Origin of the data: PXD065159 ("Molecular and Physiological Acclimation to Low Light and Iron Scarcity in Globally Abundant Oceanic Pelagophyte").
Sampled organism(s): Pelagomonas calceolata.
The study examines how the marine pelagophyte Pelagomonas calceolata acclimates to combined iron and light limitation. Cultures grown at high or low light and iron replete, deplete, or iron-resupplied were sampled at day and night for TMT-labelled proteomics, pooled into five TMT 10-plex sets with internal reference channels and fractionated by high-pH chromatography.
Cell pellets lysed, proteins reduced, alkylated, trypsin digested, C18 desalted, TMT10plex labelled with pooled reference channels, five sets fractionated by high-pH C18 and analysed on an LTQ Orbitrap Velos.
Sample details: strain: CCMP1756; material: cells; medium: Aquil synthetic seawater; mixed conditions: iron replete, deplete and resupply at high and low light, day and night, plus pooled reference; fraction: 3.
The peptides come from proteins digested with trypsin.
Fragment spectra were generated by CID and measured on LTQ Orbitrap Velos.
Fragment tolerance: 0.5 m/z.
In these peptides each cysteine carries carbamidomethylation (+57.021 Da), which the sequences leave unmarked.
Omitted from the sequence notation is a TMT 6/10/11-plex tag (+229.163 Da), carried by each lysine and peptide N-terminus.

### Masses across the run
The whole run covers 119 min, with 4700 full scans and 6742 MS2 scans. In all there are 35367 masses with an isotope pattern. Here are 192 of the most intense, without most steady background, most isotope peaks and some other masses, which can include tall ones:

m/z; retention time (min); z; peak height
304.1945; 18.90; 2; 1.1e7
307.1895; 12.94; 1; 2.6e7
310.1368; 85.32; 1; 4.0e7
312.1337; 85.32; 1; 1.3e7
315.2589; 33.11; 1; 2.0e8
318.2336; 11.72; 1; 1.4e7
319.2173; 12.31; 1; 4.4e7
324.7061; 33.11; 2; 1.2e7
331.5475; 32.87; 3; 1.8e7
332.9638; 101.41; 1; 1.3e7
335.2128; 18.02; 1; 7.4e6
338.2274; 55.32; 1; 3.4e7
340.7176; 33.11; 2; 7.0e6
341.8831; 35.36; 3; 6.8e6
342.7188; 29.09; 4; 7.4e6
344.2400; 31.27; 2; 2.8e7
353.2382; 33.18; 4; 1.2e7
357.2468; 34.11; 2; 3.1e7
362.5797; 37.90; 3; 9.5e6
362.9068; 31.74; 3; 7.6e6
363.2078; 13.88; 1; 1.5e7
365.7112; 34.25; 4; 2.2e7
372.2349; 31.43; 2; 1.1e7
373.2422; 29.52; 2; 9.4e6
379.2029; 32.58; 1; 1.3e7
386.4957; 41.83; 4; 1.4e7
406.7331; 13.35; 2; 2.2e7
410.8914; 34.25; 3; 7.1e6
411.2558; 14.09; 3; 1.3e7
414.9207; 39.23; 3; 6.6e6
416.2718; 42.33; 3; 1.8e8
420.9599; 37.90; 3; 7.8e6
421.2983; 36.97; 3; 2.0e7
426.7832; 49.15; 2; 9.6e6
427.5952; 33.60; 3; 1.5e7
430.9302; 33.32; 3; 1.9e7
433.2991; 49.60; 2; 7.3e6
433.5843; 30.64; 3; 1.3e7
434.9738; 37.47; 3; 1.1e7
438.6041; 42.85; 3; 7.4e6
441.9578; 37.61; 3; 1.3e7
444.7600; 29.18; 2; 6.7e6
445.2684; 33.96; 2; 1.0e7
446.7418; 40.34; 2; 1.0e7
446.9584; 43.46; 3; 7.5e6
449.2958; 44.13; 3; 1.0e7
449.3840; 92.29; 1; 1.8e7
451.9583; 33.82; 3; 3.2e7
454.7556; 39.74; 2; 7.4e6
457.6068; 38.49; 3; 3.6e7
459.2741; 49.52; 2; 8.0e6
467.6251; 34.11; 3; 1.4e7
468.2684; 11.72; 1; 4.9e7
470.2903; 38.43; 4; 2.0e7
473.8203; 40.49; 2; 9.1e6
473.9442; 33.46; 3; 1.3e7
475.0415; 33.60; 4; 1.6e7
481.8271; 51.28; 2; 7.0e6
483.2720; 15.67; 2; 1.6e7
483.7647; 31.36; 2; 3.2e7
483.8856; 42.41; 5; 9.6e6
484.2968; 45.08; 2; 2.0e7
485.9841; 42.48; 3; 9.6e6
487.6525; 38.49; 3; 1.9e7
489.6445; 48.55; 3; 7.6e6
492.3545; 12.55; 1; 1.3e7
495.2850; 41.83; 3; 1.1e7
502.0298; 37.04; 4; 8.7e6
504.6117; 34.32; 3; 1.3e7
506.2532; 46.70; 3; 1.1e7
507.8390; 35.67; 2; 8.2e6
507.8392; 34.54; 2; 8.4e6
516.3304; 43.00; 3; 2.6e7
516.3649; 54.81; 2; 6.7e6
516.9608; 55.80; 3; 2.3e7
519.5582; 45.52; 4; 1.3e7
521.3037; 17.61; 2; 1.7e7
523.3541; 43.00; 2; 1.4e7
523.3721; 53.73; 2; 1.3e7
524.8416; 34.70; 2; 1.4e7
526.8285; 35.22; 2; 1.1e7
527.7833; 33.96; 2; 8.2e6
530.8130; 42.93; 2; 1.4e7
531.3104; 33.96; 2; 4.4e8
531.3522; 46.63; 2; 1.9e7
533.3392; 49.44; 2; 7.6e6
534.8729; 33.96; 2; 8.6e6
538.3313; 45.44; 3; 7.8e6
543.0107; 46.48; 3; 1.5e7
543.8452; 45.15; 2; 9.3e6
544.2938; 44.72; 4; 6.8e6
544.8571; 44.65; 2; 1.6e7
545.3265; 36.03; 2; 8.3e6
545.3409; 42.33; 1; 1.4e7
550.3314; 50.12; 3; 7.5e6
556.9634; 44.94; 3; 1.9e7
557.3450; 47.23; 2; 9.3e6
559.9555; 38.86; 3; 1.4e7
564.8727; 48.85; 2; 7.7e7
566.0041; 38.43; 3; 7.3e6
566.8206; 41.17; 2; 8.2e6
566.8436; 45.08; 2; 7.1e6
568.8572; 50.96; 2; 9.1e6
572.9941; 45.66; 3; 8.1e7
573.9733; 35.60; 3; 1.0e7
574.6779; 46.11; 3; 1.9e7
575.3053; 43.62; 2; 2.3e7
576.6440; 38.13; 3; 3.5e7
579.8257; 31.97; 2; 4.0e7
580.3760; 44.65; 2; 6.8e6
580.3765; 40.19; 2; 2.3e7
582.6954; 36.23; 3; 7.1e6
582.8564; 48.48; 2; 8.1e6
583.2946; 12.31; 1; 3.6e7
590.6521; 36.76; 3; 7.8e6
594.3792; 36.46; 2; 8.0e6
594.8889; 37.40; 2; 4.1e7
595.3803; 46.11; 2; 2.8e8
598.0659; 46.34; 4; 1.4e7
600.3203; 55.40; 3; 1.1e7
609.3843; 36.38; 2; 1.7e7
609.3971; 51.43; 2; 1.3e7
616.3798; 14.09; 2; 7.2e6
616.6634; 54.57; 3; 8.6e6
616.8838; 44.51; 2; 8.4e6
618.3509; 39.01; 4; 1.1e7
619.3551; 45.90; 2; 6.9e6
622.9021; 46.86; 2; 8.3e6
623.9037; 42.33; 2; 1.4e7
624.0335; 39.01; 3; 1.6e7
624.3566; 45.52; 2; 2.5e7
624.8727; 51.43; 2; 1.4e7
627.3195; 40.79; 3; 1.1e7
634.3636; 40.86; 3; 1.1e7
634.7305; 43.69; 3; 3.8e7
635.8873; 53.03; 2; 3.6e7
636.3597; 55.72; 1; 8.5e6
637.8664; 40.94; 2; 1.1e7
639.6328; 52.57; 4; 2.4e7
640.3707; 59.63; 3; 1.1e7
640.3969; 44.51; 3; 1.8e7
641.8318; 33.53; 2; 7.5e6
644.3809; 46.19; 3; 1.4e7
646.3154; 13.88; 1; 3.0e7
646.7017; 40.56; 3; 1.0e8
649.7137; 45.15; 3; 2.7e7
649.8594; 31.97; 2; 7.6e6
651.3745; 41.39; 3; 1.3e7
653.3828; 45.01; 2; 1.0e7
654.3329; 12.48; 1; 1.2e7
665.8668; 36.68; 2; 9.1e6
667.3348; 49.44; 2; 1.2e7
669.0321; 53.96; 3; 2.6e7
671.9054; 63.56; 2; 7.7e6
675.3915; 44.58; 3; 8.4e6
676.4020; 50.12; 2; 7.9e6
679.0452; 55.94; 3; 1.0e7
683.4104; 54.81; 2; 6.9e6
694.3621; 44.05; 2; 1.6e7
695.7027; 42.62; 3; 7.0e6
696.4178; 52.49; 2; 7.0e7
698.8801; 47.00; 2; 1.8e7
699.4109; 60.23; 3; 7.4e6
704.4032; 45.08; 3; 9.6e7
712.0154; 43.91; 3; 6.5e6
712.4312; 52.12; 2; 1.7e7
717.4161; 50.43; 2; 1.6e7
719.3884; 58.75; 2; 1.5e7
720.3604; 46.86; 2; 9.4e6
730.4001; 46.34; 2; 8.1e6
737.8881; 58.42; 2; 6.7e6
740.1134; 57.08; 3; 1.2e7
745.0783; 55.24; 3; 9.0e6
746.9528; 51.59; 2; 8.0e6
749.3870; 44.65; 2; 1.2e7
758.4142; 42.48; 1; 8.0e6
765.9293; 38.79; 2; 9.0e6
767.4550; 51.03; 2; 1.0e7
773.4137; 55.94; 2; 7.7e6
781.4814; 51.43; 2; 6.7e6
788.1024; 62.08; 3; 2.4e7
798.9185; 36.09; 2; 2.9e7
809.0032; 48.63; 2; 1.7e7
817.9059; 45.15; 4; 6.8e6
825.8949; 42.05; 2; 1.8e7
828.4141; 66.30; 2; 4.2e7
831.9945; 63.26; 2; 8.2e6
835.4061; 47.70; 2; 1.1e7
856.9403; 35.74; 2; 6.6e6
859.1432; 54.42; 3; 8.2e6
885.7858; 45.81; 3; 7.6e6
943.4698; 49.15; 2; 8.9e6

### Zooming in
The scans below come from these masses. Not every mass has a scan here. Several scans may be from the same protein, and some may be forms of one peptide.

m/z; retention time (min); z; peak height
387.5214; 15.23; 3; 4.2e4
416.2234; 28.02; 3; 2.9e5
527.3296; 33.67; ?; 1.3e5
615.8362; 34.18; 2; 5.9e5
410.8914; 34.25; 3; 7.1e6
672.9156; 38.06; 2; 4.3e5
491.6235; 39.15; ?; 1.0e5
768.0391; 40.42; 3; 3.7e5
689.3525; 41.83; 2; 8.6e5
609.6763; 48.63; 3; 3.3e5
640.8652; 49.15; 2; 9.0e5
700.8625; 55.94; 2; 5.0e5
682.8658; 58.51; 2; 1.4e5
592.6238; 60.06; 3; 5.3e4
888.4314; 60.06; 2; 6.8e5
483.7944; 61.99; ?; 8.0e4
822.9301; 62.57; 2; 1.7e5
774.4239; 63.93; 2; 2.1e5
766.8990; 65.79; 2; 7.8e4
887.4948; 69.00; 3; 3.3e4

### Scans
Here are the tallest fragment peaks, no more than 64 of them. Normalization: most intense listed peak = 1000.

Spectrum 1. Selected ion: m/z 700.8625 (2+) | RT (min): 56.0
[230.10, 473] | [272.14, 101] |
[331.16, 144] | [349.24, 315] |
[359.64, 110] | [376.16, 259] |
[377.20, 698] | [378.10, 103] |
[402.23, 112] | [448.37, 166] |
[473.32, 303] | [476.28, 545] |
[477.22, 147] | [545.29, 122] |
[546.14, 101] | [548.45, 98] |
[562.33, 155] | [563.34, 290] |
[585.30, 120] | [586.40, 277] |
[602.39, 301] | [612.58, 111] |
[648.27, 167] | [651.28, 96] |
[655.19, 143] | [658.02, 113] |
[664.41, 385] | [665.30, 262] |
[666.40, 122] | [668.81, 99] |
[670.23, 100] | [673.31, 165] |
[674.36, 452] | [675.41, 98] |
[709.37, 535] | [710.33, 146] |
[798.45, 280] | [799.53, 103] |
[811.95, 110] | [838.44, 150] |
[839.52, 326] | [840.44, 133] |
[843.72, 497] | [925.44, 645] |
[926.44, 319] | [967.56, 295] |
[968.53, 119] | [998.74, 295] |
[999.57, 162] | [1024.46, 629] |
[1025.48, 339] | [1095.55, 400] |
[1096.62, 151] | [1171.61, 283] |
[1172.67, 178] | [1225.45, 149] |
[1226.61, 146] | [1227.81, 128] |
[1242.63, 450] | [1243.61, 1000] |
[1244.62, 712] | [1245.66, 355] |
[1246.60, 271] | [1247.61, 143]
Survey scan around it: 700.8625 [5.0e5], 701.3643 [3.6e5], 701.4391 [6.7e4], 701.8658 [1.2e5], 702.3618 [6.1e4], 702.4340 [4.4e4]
Peak identities: y4 (562.33); y5 (709.37); y6 (838.44); y7 (925.44); y8 (1024.46); b1 (377.20); b2 (476.28); b3 (563.34); b5 (839.52); b6 (967.56); b7 (1095.55); b4-H2O (674.36); a1 (349.24); a2 (448.37); b3-H2O or y4-NH3 (545.29); b1 M+1 (378.10); b2 M+1 (477.22); b4-H2O M+1 (675.41); y5 M+1 (710.33); b5 M+1 (840.44); y7 M+1 (926.44); b6 M+1 (968.53); y8 M+1 (1025.48); b7 M+1 (1096.62)
Proposed peptides:
- FVSEFQQMR: confident, 99%
Source protein: signal-recognition-particle GTPase (PCAL00307_LOCUS18168, A0A7S4A3S6)

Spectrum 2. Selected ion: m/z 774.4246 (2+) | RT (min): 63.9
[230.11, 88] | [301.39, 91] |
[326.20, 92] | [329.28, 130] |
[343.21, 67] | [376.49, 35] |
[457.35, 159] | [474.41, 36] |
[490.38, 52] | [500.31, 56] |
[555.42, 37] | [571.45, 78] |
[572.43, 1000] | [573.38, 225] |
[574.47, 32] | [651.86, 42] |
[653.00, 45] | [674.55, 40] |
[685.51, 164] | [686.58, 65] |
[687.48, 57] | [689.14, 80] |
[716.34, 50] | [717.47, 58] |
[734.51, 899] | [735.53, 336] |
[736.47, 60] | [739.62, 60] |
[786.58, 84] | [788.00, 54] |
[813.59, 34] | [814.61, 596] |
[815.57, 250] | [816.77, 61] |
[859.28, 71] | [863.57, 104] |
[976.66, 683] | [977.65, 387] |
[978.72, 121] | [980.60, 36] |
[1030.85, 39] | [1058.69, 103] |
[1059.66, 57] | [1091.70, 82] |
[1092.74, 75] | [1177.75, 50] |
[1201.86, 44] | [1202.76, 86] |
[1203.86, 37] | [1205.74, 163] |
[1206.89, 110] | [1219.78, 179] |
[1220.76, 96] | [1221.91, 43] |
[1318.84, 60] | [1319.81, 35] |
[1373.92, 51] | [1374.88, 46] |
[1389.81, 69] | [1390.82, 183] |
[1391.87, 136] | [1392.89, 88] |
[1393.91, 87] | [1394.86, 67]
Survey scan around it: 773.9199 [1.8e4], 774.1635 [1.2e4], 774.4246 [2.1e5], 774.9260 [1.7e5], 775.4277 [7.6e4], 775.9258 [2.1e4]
Peak identities: y3 (343.21); y4 (490.38); y6 (734.51); y7 (863.57); y8 (976.66); y9 (1091.70); y10 (1219.78); b1 (329.28); b2 (457.35); b3 (572.43); b4 (685.51); b5 (814.61); b7 (1058.69); b8 (1205.74); b10 (1373.92); y3-NH3 (326.20); y6-NH3 (717.47); y10-NH3 (1202.76); b3-NH3 (555.42); a1 (301.39); a5 (786.58); a8 (1177.75); b3 M+1 (573.38); b4 M+1 (686.58); y6 M+1 (735.53); b5 M+1 (815.57); y8 M+1 (977.65); b7 M+1 (1059.66); y10-NH3 M+1 (1203.86); b8 M+1 (1206.89); y10 M+1 (1220.76); b10 M+1 (1374.88)
Proposed peptides:
- VQDLEPFFPAR: confident, 99%
Source protein: signal-recognition-particle GTPase (PCAL00307_LOCUS18168, A0A7S4A3S6)

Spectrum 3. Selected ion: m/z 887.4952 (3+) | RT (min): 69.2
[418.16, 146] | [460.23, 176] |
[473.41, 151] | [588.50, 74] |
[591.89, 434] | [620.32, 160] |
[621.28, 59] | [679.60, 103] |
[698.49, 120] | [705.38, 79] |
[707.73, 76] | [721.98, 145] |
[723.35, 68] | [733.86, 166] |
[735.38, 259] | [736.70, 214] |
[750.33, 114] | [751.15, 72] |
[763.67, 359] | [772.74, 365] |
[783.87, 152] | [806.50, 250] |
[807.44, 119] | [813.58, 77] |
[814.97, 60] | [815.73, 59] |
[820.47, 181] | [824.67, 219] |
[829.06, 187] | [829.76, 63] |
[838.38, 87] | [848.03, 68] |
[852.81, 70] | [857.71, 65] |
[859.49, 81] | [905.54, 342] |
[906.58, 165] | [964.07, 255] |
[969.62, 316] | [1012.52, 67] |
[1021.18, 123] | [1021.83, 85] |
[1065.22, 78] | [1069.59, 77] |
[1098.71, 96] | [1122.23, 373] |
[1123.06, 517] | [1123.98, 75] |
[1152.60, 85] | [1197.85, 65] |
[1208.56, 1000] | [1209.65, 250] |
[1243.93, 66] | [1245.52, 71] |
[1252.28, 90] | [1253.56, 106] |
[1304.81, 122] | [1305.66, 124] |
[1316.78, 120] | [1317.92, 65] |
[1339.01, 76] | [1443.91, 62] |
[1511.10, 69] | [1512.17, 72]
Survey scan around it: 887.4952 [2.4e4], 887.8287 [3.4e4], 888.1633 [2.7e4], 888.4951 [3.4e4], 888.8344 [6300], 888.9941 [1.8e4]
Peak identities: y4 (418.16); y10 (1316.78); y18(2+) (1021.18); y20(2+) (1152.60); b3 (620.32); b4 (735.38); b5 (806.50); b6 (905.54); b12 (1443.91); b17(2+) (1122.23); b19(2+) (1208.56); b20(2+) (1243.93); y19-H2O(2+) (1069.59); b8-NH3 (1098.71); b14-H2O(2+) (820.47); b3 M+1 (621.28); b5 M+1 (807.44); b6 M+1 (906.58); y10 M+1 (1317.92)
Proposed peptides:
- QFDDAVPLTGAVLTKLDGDAR: fairly confident, 90%
Source protein: signal-recognition-particle GTPase (PCAL00307_LOCUS18168, A0A7S4A3S6)

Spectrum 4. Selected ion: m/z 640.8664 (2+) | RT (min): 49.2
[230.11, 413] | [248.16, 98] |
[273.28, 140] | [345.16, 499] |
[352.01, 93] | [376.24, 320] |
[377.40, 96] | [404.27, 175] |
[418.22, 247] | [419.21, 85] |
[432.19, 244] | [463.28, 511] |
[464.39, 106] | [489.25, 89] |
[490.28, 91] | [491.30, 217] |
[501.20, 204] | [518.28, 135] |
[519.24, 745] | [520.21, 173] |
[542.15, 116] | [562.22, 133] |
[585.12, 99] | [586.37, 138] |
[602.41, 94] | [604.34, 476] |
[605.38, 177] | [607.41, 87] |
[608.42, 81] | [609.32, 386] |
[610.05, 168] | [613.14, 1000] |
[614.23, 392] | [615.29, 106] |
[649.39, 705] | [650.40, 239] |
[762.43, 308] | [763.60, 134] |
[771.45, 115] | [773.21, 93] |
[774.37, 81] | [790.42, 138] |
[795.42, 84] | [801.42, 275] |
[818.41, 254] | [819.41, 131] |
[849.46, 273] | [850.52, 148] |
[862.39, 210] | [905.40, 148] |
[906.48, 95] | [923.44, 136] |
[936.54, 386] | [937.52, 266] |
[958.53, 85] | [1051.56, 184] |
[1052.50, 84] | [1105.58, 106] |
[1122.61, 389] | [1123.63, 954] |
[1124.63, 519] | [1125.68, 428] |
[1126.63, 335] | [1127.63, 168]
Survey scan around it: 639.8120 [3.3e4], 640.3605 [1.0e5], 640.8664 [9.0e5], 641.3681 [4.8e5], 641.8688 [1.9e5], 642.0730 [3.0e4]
Peak identities: y1 (376.24); y2 (463.28); y3 (649.39); y4 (762.43); y5 (849.46); y6 (936.54); b1 (345.16); b2 (432.19); b3 (519.24); b5 (818.41); b6 (905.40); b3-H2O (501.20); a2 (404.27); a3 (491.30); a5 (790.42); y1 M+1 (377.40); y2 M+1 (464.39); b3 M+1 (520.21); y3 M+1 (650.40); y4 M+1 (763.60); b5 M+1 (819.41); y5 M+1 (850.52); b6 M+1 (906.48); y6 M+1 (937.52)
Proposed peptides:
- DSSIWSK: confident, 99%
Source protein: Ricin B lectin domain-containing protein (PCAL00307_LOCUS1103, A0A7S4E240)

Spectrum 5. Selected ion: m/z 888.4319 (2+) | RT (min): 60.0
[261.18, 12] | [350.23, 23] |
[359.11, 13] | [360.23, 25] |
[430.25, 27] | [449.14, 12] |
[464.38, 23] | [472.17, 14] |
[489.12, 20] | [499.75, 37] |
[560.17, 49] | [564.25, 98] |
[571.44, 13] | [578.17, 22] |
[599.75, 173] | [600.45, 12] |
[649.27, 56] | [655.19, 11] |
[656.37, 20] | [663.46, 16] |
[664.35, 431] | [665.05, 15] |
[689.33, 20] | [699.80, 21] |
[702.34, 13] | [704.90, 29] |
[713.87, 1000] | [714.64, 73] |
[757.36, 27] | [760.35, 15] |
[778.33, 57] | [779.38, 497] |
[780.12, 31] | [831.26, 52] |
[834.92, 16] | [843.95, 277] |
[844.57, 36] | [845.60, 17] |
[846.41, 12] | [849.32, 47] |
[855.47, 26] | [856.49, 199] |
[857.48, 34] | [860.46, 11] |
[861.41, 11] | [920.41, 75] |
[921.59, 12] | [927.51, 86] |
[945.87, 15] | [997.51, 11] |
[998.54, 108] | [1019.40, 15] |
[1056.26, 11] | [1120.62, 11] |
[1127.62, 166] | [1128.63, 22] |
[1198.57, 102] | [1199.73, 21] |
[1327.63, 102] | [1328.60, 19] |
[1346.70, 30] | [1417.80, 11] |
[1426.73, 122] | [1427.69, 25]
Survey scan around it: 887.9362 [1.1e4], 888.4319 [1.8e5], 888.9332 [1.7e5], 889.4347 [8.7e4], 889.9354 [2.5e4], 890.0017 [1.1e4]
Peak identities: y3 (350.23); y5 (578.17); y6 (649.27); y7 (778.33); y8 (849.32); y9 (920.41); y13 (1346.70); b2 (430.25); b4 (656.37); b5 (757.36); b6 (856.49); b7 (927.51); b8 (998.54); b9 (1127.62); b10 (1198.57); b11 (1327.63); b12 (1426.73); y5-H2O (560.17); y8-H2O (831.26); b6 M+1 (857.48); y9 M+1 (921.59); b9 M+1 (1128.63); b10 M+1 (1199.73); b12 M+1 (1427.69)
Proposed peptides:
- EAPETVAAEAEVMEA: confident, 99%
Source protein: Uncharacterized protein (PECAL_2P07470, A0A8J2SIZ0)

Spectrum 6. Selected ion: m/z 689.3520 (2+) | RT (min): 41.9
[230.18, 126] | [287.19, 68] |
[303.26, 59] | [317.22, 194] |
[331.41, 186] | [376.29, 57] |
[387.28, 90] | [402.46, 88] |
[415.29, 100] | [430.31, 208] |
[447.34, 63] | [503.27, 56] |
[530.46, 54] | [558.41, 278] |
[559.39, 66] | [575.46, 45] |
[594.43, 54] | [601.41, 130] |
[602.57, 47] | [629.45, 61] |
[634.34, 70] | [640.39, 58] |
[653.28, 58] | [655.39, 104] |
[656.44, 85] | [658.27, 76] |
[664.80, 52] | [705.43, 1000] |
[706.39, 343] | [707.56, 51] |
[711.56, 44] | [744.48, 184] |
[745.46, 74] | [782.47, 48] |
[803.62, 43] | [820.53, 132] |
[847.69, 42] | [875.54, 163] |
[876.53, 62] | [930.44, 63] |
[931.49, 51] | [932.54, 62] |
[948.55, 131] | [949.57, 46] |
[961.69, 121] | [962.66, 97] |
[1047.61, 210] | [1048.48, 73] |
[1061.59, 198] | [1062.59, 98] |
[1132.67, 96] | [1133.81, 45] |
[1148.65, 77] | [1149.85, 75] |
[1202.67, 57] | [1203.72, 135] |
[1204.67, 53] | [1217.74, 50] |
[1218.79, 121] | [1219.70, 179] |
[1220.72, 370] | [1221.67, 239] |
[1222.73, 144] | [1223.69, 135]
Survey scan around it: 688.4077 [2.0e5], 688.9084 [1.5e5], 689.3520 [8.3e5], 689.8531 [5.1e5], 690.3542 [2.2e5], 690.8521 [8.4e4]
Peak identities: y3 (317.22); y5 (503.27); y6 (634.34); y7 (705.43); y8 (820.53); y9 (948.55); y10 (1047.61); b1 (331.41); b2 (430.31); b3 (558.41); b5 (744.48); b6 (875.54); b7 (932.54); b8 (1061.59); b9 (1132.67); b10 (1203.72); y9-H2O (930.44); b4-H2O (655.39); a1 (303.26); a2 (402.46); a3 (530.46); b3 M+1 (559.39); y7 M+1 (706.39); b5 M+1 (745.46); b6 M+1 (876.53); y9 M+1 (949.57); y10 M+1 (1048.48); b8 M+1 (1062.59); b9 M+1 (1133.81); b10 M+1 (1204.67)
Proposed peptides:
- TVQDAMGEAAR: confident, 99%
Source protein: Uncharacterized protein (PCAL00307_LOCUS22609, A0A7S4A8I1)

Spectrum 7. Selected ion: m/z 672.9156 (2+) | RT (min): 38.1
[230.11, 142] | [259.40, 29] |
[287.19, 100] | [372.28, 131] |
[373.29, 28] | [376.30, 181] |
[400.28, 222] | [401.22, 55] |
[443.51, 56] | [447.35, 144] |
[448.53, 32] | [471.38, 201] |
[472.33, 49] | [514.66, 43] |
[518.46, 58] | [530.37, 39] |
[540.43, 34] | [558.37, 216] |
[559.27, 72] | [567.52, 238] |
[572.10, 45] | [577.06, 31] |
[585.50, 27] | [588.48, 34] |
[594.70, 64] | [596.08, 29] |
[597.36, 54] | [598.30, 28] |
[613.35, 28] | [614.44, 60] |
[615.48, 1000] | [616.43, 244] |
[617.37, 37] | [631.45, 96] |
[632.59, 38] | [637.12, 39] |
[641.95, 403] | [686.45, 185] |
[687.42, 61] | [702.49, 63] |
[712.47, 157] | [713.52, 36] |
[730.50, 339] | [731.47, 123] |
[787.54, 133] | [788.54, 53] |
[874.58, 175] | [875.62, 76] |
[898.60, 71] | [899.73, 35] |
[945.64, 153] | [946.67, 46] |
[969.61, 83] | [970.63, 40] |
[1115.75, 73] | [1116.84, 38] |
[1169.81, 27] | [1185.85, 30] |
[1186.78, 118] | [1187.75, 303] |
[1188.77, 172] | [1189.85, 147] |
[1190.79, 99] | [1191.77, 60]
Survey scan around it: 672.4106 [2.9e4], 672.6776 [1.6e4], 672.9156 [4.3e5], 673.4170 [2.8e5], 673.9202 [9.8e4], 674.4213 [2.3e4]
Peak identities: y1 (376.30); y2 (447.35); y3 (518.46); y4 (615.48); y5 (686.45); y6 (787.54); y7 (874.58); y8 (945.64); b1 (287.19); b2 (400.28); b3 (471.38); b4 (558.37); b6 (730.50); b8 (898.60); b9 (969.61); y4-H2O (597.36); b4-H2O (540.43); b6-H2O (712.47); a2 (372.28); a3 (443.51); a4 (530.37); a5 (631.45); a6 (702.49); b2 M+1 (401.22); y2 M+1 (448.53); b3 M+1 (472.33); b4 M+1 (559.27); y4-H2O M+1 (598.30); y4 M+1 (616.43); y5 M+1 (687.42); b6-H2O M+1 (713.52); b6 M+1 (731.47); y6 M+1 (788.54); y7 M+1 (875.62); b8 M+1 (899.73); y8 M+1 (946.67); b9 M+1 (970.63)
Proposed peptides:
- GLASTAPAAK: confident, 99%
Source protein: Sulphur transport domain-containing protein (PECAL_3P16400, A0A8J2SJF8)

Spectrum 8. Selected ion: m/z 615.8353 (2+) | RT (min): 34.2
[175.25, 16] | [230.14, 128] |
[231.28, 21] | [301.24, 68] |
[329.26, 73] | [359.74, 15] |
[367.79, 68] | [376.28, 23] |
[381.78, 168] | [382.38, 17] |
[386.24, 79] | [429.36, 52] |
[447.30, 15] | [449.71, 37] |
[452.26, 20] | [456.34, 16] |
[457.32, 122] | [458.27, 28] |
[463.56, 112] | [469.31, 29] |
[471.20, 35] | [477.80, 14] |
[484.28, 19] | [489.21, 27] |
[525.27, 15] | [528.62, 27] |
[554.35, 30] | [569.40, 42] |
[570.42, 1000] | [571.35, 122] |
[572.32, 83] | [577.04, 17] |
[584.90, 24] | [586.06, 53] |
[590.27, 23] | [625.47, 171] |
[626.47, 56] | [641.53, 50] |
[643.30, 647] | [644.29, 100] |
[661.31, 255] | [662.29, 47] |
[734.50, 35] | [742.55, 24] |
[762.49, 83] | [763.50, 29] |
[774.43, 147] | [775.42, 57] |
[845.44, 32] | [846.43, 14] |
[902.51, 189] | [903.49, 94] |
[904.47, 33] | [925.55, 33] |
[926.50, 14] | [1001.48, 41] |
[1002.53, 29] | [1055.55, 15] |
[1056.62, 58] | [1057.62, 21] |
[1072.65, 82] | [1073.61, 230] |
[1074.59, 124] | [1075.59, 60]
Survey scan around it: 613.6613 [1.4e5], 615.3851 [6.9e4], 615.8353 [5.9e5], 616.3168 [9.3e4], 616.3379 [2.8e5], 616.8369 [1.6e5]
Peak identities: y1 (175.25); y3 (469.31); y6 (774.43); y7 (845.44); y8 (902.51); b1 (329.26); b2 (386.24); b3 (457.32); b4 (554.35); b5 (625.47); b6 (762.49); b6(2+) (381.78); b7 (925.55); b7(2+) (463.56); b8 (1056.62); y3-NH3 (452.26); a1 (301.24); a3 (429.36); a6 (734.50); b3 M+1 (458.27); b5 M+1 (626.47); b6 M+1 (763.50); y6 M+1 (775.42); y7 M+1 (846.43); y8 M+1 (903.49); b7 M+1 (926.50); b8 M+1 (1057.62)
Proposed peptides:
- VGAPAHYMR: confident, 99%
Source protein: Plastid light harvesting protein (PECAL_2P08930, A0A8J2WUK1)

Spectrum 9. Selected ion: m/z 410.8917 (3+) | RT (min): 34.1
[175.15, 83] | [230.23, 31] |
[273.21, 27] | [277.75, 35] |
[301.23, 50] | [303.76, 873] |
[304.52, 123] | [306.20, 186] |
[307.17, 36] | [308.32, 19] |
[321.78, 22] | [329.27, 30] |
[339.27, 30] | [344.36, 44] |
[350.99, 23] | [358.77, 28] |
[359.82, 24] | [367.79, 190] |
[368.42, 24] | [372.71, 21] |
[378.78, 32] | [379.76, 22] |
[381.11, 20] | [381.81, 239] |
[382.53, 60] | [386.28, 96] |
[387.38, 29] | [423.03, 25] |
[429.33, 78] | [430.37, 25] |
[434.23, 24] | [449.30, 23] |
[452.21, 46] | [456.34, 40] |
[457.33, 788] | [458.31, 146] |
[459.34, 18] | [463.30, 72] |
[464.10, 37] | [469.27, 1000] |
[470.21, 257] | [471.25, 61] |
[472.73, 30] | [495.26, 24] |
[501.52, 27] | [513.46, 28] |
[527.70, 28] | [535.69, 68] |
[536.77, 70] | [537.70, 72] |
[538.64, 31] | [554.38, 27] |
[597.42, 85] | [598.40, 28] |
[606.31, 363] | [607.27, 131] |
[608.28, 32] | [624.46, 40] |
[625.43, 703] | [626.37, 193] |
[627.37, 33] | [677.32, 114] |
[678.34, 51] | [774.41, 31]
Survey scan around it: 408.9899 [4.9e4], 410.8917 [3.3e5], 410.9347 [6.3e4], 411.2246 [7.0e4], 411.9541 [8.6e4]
Same neutral mass as scan 8, at another charge and at about the same time. Recurring here: that scan's b3, b4, b5, b6(2+), b7(2+), y1, y3 and y6.
Peak identities: y1 (175.15); y2 (306.20); y3 (469.27); y4 (606.31); y4(2+) (303.76); y5 (677.32); y5(2+) (339.27); y6 (774.41); b1 (329.27); b2 (386.28); b3 (457.33); b4 (554.38); b5 (625.43); b6(2+) (381.81); b7(2+) (463.30); a1 (301.23); a3 (429.33); a5 (597.42); b2 M+1 (387.38); b3 M+1 (458.31); y3 M+1 (470.21); y4 M+1 (607.27); b5 M+1 (626.37); y5 M+1 (678.34)
Proposed peptides:
- VGAPAHYMR: confident, 99%
Source protein: Plastid light harvesting protein (PECAL_2P08930, A0A8J2WUK1)

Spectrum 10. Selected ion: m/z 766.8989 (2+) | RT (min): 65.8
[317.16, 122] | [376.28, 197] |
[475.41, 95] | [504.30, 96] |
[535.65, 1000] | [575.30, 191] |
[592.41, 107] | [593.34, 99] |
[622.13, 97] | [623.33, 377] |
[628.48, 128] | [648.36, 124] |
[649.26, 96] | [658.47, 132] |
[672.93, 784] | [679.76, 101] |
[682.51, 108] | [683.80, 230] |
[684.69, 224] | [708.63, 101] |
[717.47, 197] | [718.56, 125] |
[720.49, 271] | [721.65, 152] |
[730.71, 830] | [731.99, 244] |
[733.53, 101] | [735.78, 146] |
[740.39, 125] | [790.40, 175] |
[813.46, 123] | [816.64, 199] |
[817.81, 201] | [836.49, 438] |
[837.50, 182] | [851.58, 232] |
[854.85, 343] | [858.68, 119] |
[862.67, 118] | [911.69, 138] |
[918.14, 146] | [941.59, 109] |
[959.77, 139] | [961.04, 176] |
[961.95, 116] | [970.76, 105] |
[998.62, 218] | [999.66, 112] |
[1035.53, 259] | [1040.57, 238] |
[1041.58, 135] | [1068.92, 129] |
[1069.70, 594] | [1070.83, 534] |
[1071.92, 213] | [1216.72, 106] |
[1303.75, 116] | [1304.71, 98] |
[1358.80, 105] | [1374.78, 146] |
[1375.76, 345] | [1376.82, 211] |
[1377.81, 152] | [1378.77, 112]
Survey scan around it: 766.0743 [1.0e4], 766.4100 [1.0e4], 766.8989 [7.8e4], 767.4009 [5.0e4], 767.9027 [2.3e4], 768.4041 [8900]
Peak identities: y5 (682.51); y6 (813.46); y7 (941.59); y8 (1069.70); y8(2+) (535.65); y9 (1216.72); b3 (592.41); b4 (720.49); b5 (851.58); b6 (998.62); b9 (1358.80); b4 M+1 (721.65); b6 M+1 (999.66)
Proposed peptides:
- SFQQMFFNVR: confident, 99%
Source protein: Uncharacterized protein (PECAL_1P32800, A0A8J2SAS7)

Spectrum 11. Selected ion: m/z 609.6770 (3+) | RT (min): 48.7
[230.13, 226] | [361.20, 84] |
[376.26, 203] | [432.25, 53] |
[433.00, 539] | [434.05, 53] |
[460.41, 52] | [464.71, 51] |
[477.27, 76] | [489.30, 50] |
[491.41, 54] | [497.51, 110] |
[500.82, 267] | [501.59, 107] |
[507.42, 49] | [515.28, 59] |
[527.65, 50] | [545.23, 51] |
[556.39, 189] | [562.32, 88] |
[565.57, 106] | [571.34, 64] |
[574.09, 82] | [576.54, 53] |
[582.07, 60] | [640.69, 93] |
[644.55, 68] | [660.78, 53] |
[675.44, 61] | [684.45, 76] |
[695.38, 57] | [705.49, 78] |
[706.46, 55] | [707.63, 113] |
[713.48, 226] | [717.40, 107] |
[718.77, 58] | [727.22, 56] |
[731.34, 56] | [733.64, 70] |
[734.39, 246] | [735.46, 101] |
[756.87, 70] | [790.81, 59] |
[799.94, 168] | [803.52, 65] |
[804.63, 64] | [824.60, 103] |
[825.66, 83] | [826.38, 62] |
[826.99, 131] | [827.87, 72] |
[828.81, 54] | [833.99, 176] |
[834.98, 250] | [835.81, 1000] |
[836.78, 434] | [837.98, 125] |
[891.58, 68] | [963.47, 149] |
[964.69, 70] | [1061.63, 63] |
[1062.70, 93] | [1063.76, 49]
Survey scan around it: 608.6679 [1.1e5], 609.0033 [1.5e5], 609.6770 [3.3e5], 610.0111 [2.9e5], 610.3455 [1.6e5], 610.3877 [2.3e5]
Peak identities: nothing assigned
Proposed peptides: no confident match

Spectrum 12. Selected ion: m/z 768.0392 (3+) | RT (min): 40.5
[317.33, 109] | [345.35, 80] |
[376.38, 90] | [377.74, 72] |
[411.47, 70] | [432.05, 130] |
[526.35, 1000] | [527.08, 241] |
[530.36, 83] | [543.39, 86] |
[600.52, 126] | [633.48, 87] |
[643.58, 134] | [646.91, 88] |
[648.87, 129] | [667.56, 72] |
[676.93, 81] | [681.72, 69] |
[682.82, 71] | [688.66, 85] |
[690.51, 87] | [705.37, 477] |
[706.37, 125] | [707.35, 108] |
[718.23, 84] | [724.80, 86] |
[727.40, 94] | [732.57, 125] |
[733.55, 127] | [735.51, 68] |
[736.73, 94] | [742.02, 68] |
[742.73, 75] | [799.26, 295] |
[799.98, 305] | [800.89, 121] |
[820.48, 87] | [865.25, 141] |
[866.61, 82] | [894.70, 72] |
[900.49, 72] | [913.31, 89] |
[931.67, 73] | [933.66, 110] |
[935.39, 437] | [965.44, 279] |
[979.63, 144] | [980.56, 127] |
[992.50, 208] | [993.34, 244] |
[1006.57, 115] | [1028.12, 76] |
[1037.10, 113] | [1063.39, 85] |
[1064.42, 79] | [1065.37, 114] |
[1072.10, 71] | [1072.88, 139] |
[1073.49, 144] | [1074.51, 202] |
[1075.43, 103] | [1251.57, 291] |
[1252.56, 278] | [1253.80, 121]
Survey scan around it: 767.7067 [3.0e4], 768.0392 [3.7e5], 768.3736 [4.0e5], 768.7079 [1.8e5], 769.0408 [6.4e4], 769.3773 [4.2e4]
Peak identities: y6 (705.37); y7 (820.48); y9 (1006.57); y12 (1251.57); y14(2+) (727.40); y16(2+) (979.63); b1 (345.35); b5(2+) (526.35); b8(2+) (648.87); b10(2+) (742.02); b11(2+) (799.26); b12(2+) (865.25); b13(2+) (900.49); b14(2+) (965.44); y6 M+1 (706.37); y12 M+1 (1252.56)
Proposed peptides:
- DFKSDGTSGEDMAEAQR: confident, 98%
Source protein: SART-1 protein (PCAL00307_LOCUS4367, A0A7S3ZNK8)

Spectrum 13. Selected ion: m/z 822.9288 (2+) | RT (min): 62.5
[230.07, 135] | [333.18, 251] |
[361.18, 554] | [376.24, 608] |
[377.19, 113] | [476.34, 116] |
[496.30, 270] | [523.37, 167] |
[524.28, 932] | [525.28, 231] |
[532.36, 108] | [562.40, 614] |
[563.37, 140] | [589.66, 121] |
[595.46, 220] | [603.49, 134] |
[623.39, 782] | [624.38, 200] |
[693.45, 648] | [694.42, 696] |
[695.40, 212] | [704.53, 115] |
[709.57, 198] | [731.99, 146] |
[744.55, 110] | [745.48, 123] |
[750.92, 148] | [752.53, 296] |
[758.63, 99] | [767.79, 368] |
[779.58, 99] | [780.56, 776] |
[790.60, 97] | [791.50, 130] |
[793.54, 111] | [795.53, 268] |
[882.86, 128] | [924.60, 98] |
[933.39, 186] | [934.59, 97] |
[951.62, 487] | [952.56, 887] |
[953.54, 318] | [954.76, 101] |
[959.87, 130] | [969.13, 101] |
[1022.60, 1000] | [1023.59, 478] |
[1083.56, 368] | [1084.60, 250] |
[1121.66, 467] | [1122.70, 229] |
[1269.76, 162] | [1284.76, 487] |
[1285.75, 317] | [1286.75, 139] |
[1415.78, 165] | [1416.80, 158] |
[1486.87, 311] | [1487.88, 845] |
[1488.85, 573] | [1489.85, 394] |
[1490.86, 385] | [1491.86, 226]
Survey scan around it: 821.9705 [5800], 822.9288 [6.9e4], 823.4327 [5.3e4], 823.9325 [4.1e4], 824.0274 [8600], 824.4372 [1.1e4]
Peak identities: y1 (376.24); y2 (562.40); y3 (693.45); y5 (951.62); y5(2+) (476.34); y6 (1022.60); y7 (1121.66); y8 (1284.76); b1 (361.18); b2 (524.28); b3 (623.39); b4 (694.42); b6 (952.56); b7 (1083.56); b8 (1269.76); a1 (333.18); a2 (496.30); a3 (595.46); y1 M+1 (377.19); b2 M+1 (525.28); y2 M+1 (563.37); b3 M+1 (624.38); b4 M+1 (695.40); b6 M+1 (953.54); y6 M+1 (1023.59); b7 M+1 (1084.60); y7 M+1 (1122.70); y8 M+1 (1285.75)
Proposed peptides:
- MYVAEEMWK: confident, 99%
Source protein: Uncharacterized protein (PCAL00307_LOCUS6995, A0A7S4E5V8)

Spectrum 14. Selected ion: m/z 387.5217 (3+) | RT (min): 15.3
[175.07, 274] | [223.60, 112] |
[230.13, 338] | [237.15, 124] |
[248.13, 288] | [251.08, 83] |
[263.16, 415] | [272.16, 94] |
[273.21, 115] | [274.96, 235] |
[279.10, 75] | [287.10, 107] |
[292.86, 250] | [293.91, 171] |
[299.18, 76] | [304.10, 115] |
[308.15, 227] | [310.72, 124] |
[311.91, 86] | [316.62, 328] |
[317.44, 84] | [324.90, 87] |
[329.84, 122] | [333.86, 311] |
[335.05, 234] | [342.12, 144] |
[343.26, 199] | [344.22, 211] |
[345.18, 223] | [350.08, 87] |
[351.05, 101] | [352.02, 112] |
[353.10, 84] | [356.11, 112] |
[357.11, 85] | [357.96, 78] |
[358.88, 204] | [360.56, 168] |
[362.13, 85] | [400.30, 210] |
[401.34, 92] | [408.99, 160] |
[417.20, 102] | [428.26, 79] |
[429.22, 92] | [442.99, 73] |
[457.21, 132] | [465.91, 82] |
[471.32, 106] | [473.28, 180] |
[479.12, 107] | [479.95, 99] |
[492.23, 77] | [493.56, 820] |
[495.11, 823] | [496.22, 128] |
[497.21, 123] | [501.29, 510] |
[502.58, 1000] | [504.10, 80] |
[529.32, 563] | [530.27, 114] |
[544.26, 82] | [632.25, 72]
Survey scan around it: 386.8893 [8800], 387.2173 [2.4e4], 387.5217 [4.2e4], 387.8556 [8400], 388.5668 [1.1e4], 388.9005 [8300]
Peak identities: y1 (175.07); y3 (495.11); y4 (632.25); y4(2+) (316.62); b1 (287.10); b2 (400.30); b3 (529.32); b4(2+) (333.86); b6(2+) (493.56); a3 (501.29); y3 M+1 (496.22); b3 M+1 (530.27)
Proposed peptides:
- GLEHCCR: confident, 99%
Source protein: GATA-type domain-containing protein (PECAL_2P16250, A0A8J2WU98)

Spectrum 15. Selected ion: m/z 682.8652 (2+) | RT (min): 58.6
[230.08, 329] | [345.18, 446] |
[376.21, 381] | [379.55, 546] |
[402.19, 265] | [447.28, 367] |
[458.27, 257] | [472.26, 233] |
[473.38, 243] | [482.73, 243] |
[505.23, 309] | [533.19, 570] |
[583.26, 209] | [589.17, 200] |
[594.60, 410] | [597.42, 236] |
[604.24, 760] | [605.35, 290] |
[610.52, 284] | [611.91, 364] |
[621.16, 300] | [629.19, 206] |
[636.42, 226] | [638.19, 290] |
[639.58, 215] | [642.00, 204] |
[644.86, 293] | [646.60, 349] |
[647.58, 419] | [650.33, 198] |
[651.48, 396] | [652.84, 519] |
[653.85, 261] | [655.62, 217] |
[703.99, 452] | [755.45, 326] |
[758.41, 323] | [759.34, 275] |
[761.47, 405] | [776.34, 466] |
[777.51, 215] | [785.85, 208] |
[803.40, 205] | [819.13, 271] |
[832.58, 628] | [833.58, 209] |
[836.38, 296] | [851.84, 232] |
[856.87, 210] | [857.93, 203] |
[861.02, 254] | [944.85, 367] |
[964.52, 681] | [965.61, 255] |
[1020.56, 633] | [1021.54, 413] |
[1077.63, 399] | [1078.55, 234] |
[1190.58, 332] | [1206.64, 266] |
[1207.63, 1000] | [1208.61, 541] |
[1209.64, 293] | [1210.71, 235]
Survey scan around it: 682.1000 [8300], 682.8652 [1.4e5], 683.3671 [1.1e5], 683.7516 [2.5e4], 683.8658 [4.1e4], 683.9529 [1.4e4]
Peak identities: y4 (458.27); y5 (589.17); y7 (761.47); y8 (832.58); y10 (1020.56); b1 (345.18); b2 (402.19); b3 (533.19); b4 (604.24); b6 (776.34); b8 (964.52); b9 (1077.63); b10 (1190.58); b6-H2O (758.41); a3 (505.23); b4 M+1 (605.35); b6 M+1 (777.51); y8 M+1 (833.58); b8 M+1 (965.61); y10 M+1 (1021.54); b9 M+1 (1078.55)
Proposed peptides:
- DGMAATMGLLR: confident, 99%
Source protein: SART-1 protein (PCAL00307_LOCUS4367, A0A7S3ZNK8)

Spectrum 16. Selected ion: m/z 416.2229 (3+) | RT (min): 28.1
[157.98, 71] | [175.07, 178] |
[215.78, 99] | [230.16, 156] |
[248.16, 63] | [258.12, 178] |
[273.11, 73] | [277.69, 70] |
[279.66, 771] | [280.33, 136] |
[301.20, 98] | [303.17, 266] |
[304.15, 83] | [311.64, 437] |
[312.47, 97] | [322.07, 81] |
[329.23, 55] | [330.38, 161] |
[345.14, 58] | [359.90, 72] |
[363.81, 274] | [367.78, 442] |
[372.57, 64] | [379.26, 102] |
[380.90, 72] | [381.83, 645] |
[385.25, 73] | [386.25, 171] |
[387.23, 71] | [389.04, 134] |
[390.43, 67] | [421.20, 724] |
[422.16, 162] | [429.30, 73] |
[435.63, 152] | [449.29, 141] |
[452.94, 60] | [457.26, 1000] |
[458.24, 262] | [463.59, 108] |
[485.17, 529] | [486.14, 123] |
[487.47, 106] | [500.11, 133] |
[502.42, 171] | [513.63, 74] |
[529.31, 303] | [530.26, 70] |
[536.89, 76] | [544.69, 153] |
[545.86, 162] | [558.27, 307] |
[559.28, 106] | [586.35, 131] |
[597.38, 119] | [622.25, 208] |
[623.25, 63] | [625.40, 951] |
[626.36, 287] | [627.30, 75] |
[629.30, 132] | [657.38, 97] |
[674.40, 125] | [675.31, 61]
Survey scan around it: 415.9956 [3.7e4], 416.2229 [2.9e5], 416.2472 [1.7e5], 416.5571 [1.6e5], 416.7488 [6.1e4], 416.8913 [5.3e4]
Compared with scan 8, this peptide measures about 15.99 Da heavier. Recurring here: that scan's b1, b2, b3, b5, b6(2+) and y1. Shifted by that mass: that scan's y3 to 485.17.
Peak identities: y1 (175.07); y2 (322.07); y3 (485.17); y4 (622.25); y4(2+) (311.64); b1 (329.23); b2 (386.25); b3 (457.26); b4(2+) (277.69); b5 (625.40); b6(2+) (381.83); b8(2+) (536.89); a1 (301.20); a3 (429.30); b3 M+1 (458.24); y3 M+1 (486.14); y4 M+1 (623.25); b5 M+1 (626.36)
Proposed peptides:
- VGAPAHYM(ox)R: confident, 98%
Source protein: Plastid light harvesting protein (PECAL_2P08930, A0A8J2WUK1)

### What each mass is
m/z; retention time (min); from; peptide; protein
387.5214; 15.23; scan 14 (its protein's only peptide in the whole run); GLEHCCR; GATA-type domain-containing protein (A0A8J2WU98) (rests on one peptide)
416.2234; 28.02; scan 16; VGAPAHYM(ox)R; Plastid light harvesting protein (A0A8J2WUK1)
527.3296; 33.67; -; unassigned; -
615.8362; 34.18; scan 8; VGAPAHYMR; Plastid light harvesting protein (A0A8J2WUK1)
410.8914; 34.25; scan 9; VGAPAHYMR; Plastid light harvesting protein (A0A8J2WUK1)
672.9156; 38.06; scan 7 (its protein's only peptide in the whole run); GLASTAPAAK; Sulphur transport domain-containing protein (A0A8J2SJF8) (rests on one peptide)
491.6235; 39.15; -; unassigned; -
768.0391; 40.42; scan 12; DFKSDGTSGEDMAEAQR; SART-1 protein (A0A7S3ZNK8)
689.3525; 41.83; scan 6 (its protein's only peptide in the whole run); TVQDAMGEAAR; Uncharacterized protein (A0A7S4A8I1) (rests on one peptide)
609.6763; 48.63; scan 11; unassigned; -
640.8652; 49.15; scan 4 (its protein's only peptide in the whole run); DSSIWSK; Ricin B lectin domain-containing protein (A0A7S4E240) (rests on one peptide)
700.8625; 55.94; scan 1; FVSEFQQMR; signal-recognition-particle GTPase (A0A7S4A3S6)
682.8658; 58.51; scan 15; DGMAATMGLLR; SART-1 protein (A0A7S3ZNK8)
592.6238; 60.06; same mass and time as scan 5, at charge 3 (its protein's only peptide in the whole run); EAPETVAAEAEVMEA; Uncharacterized protein (A0A8J2SIZ0) (rests on one peptide)
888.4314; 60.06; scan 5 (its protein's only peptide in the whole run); EAPETVAAEAEVMEA; Uncharacterized protein (A0A8J2SIZ0) (rests on one peptide)
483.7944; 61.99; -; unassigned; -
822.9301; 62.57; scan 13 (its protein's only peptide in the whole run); MYVAEEMWK; Uncharacterized protein (A0A7S4E5V8) (rests on one peptide)
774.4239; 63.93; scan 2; VQDLEPFFPAR; signal-recognition-particle GTPase (A0A7S4A3S6)
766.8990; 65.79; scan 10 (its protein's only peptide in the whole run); SFQQMFFNVR; Uncharacterized protein (A0A8J2SAS7) (rests on one peptide)
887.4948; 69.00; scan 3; QFDDAVPLTGAVLTKLDGDAR; signal-recognition-particle GTPase (A0A7S4A3S6)

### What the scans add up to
- Scans 1, 2 and 3: 3 peptides of signal-recognition-particle GTPase (PCAL00307_LOCUS18168, A0A7S4A3S6). These scans cover residues 286-306, 330-340 and 470-478 of its 524 residues.
- Scans 12 and 15: 2 peptides of SART-1 protein (PCAL00307_LOCUS4367, A0A7S3ZNK8). These scans cover residues 583-593 and 615-631 of its 750 residues.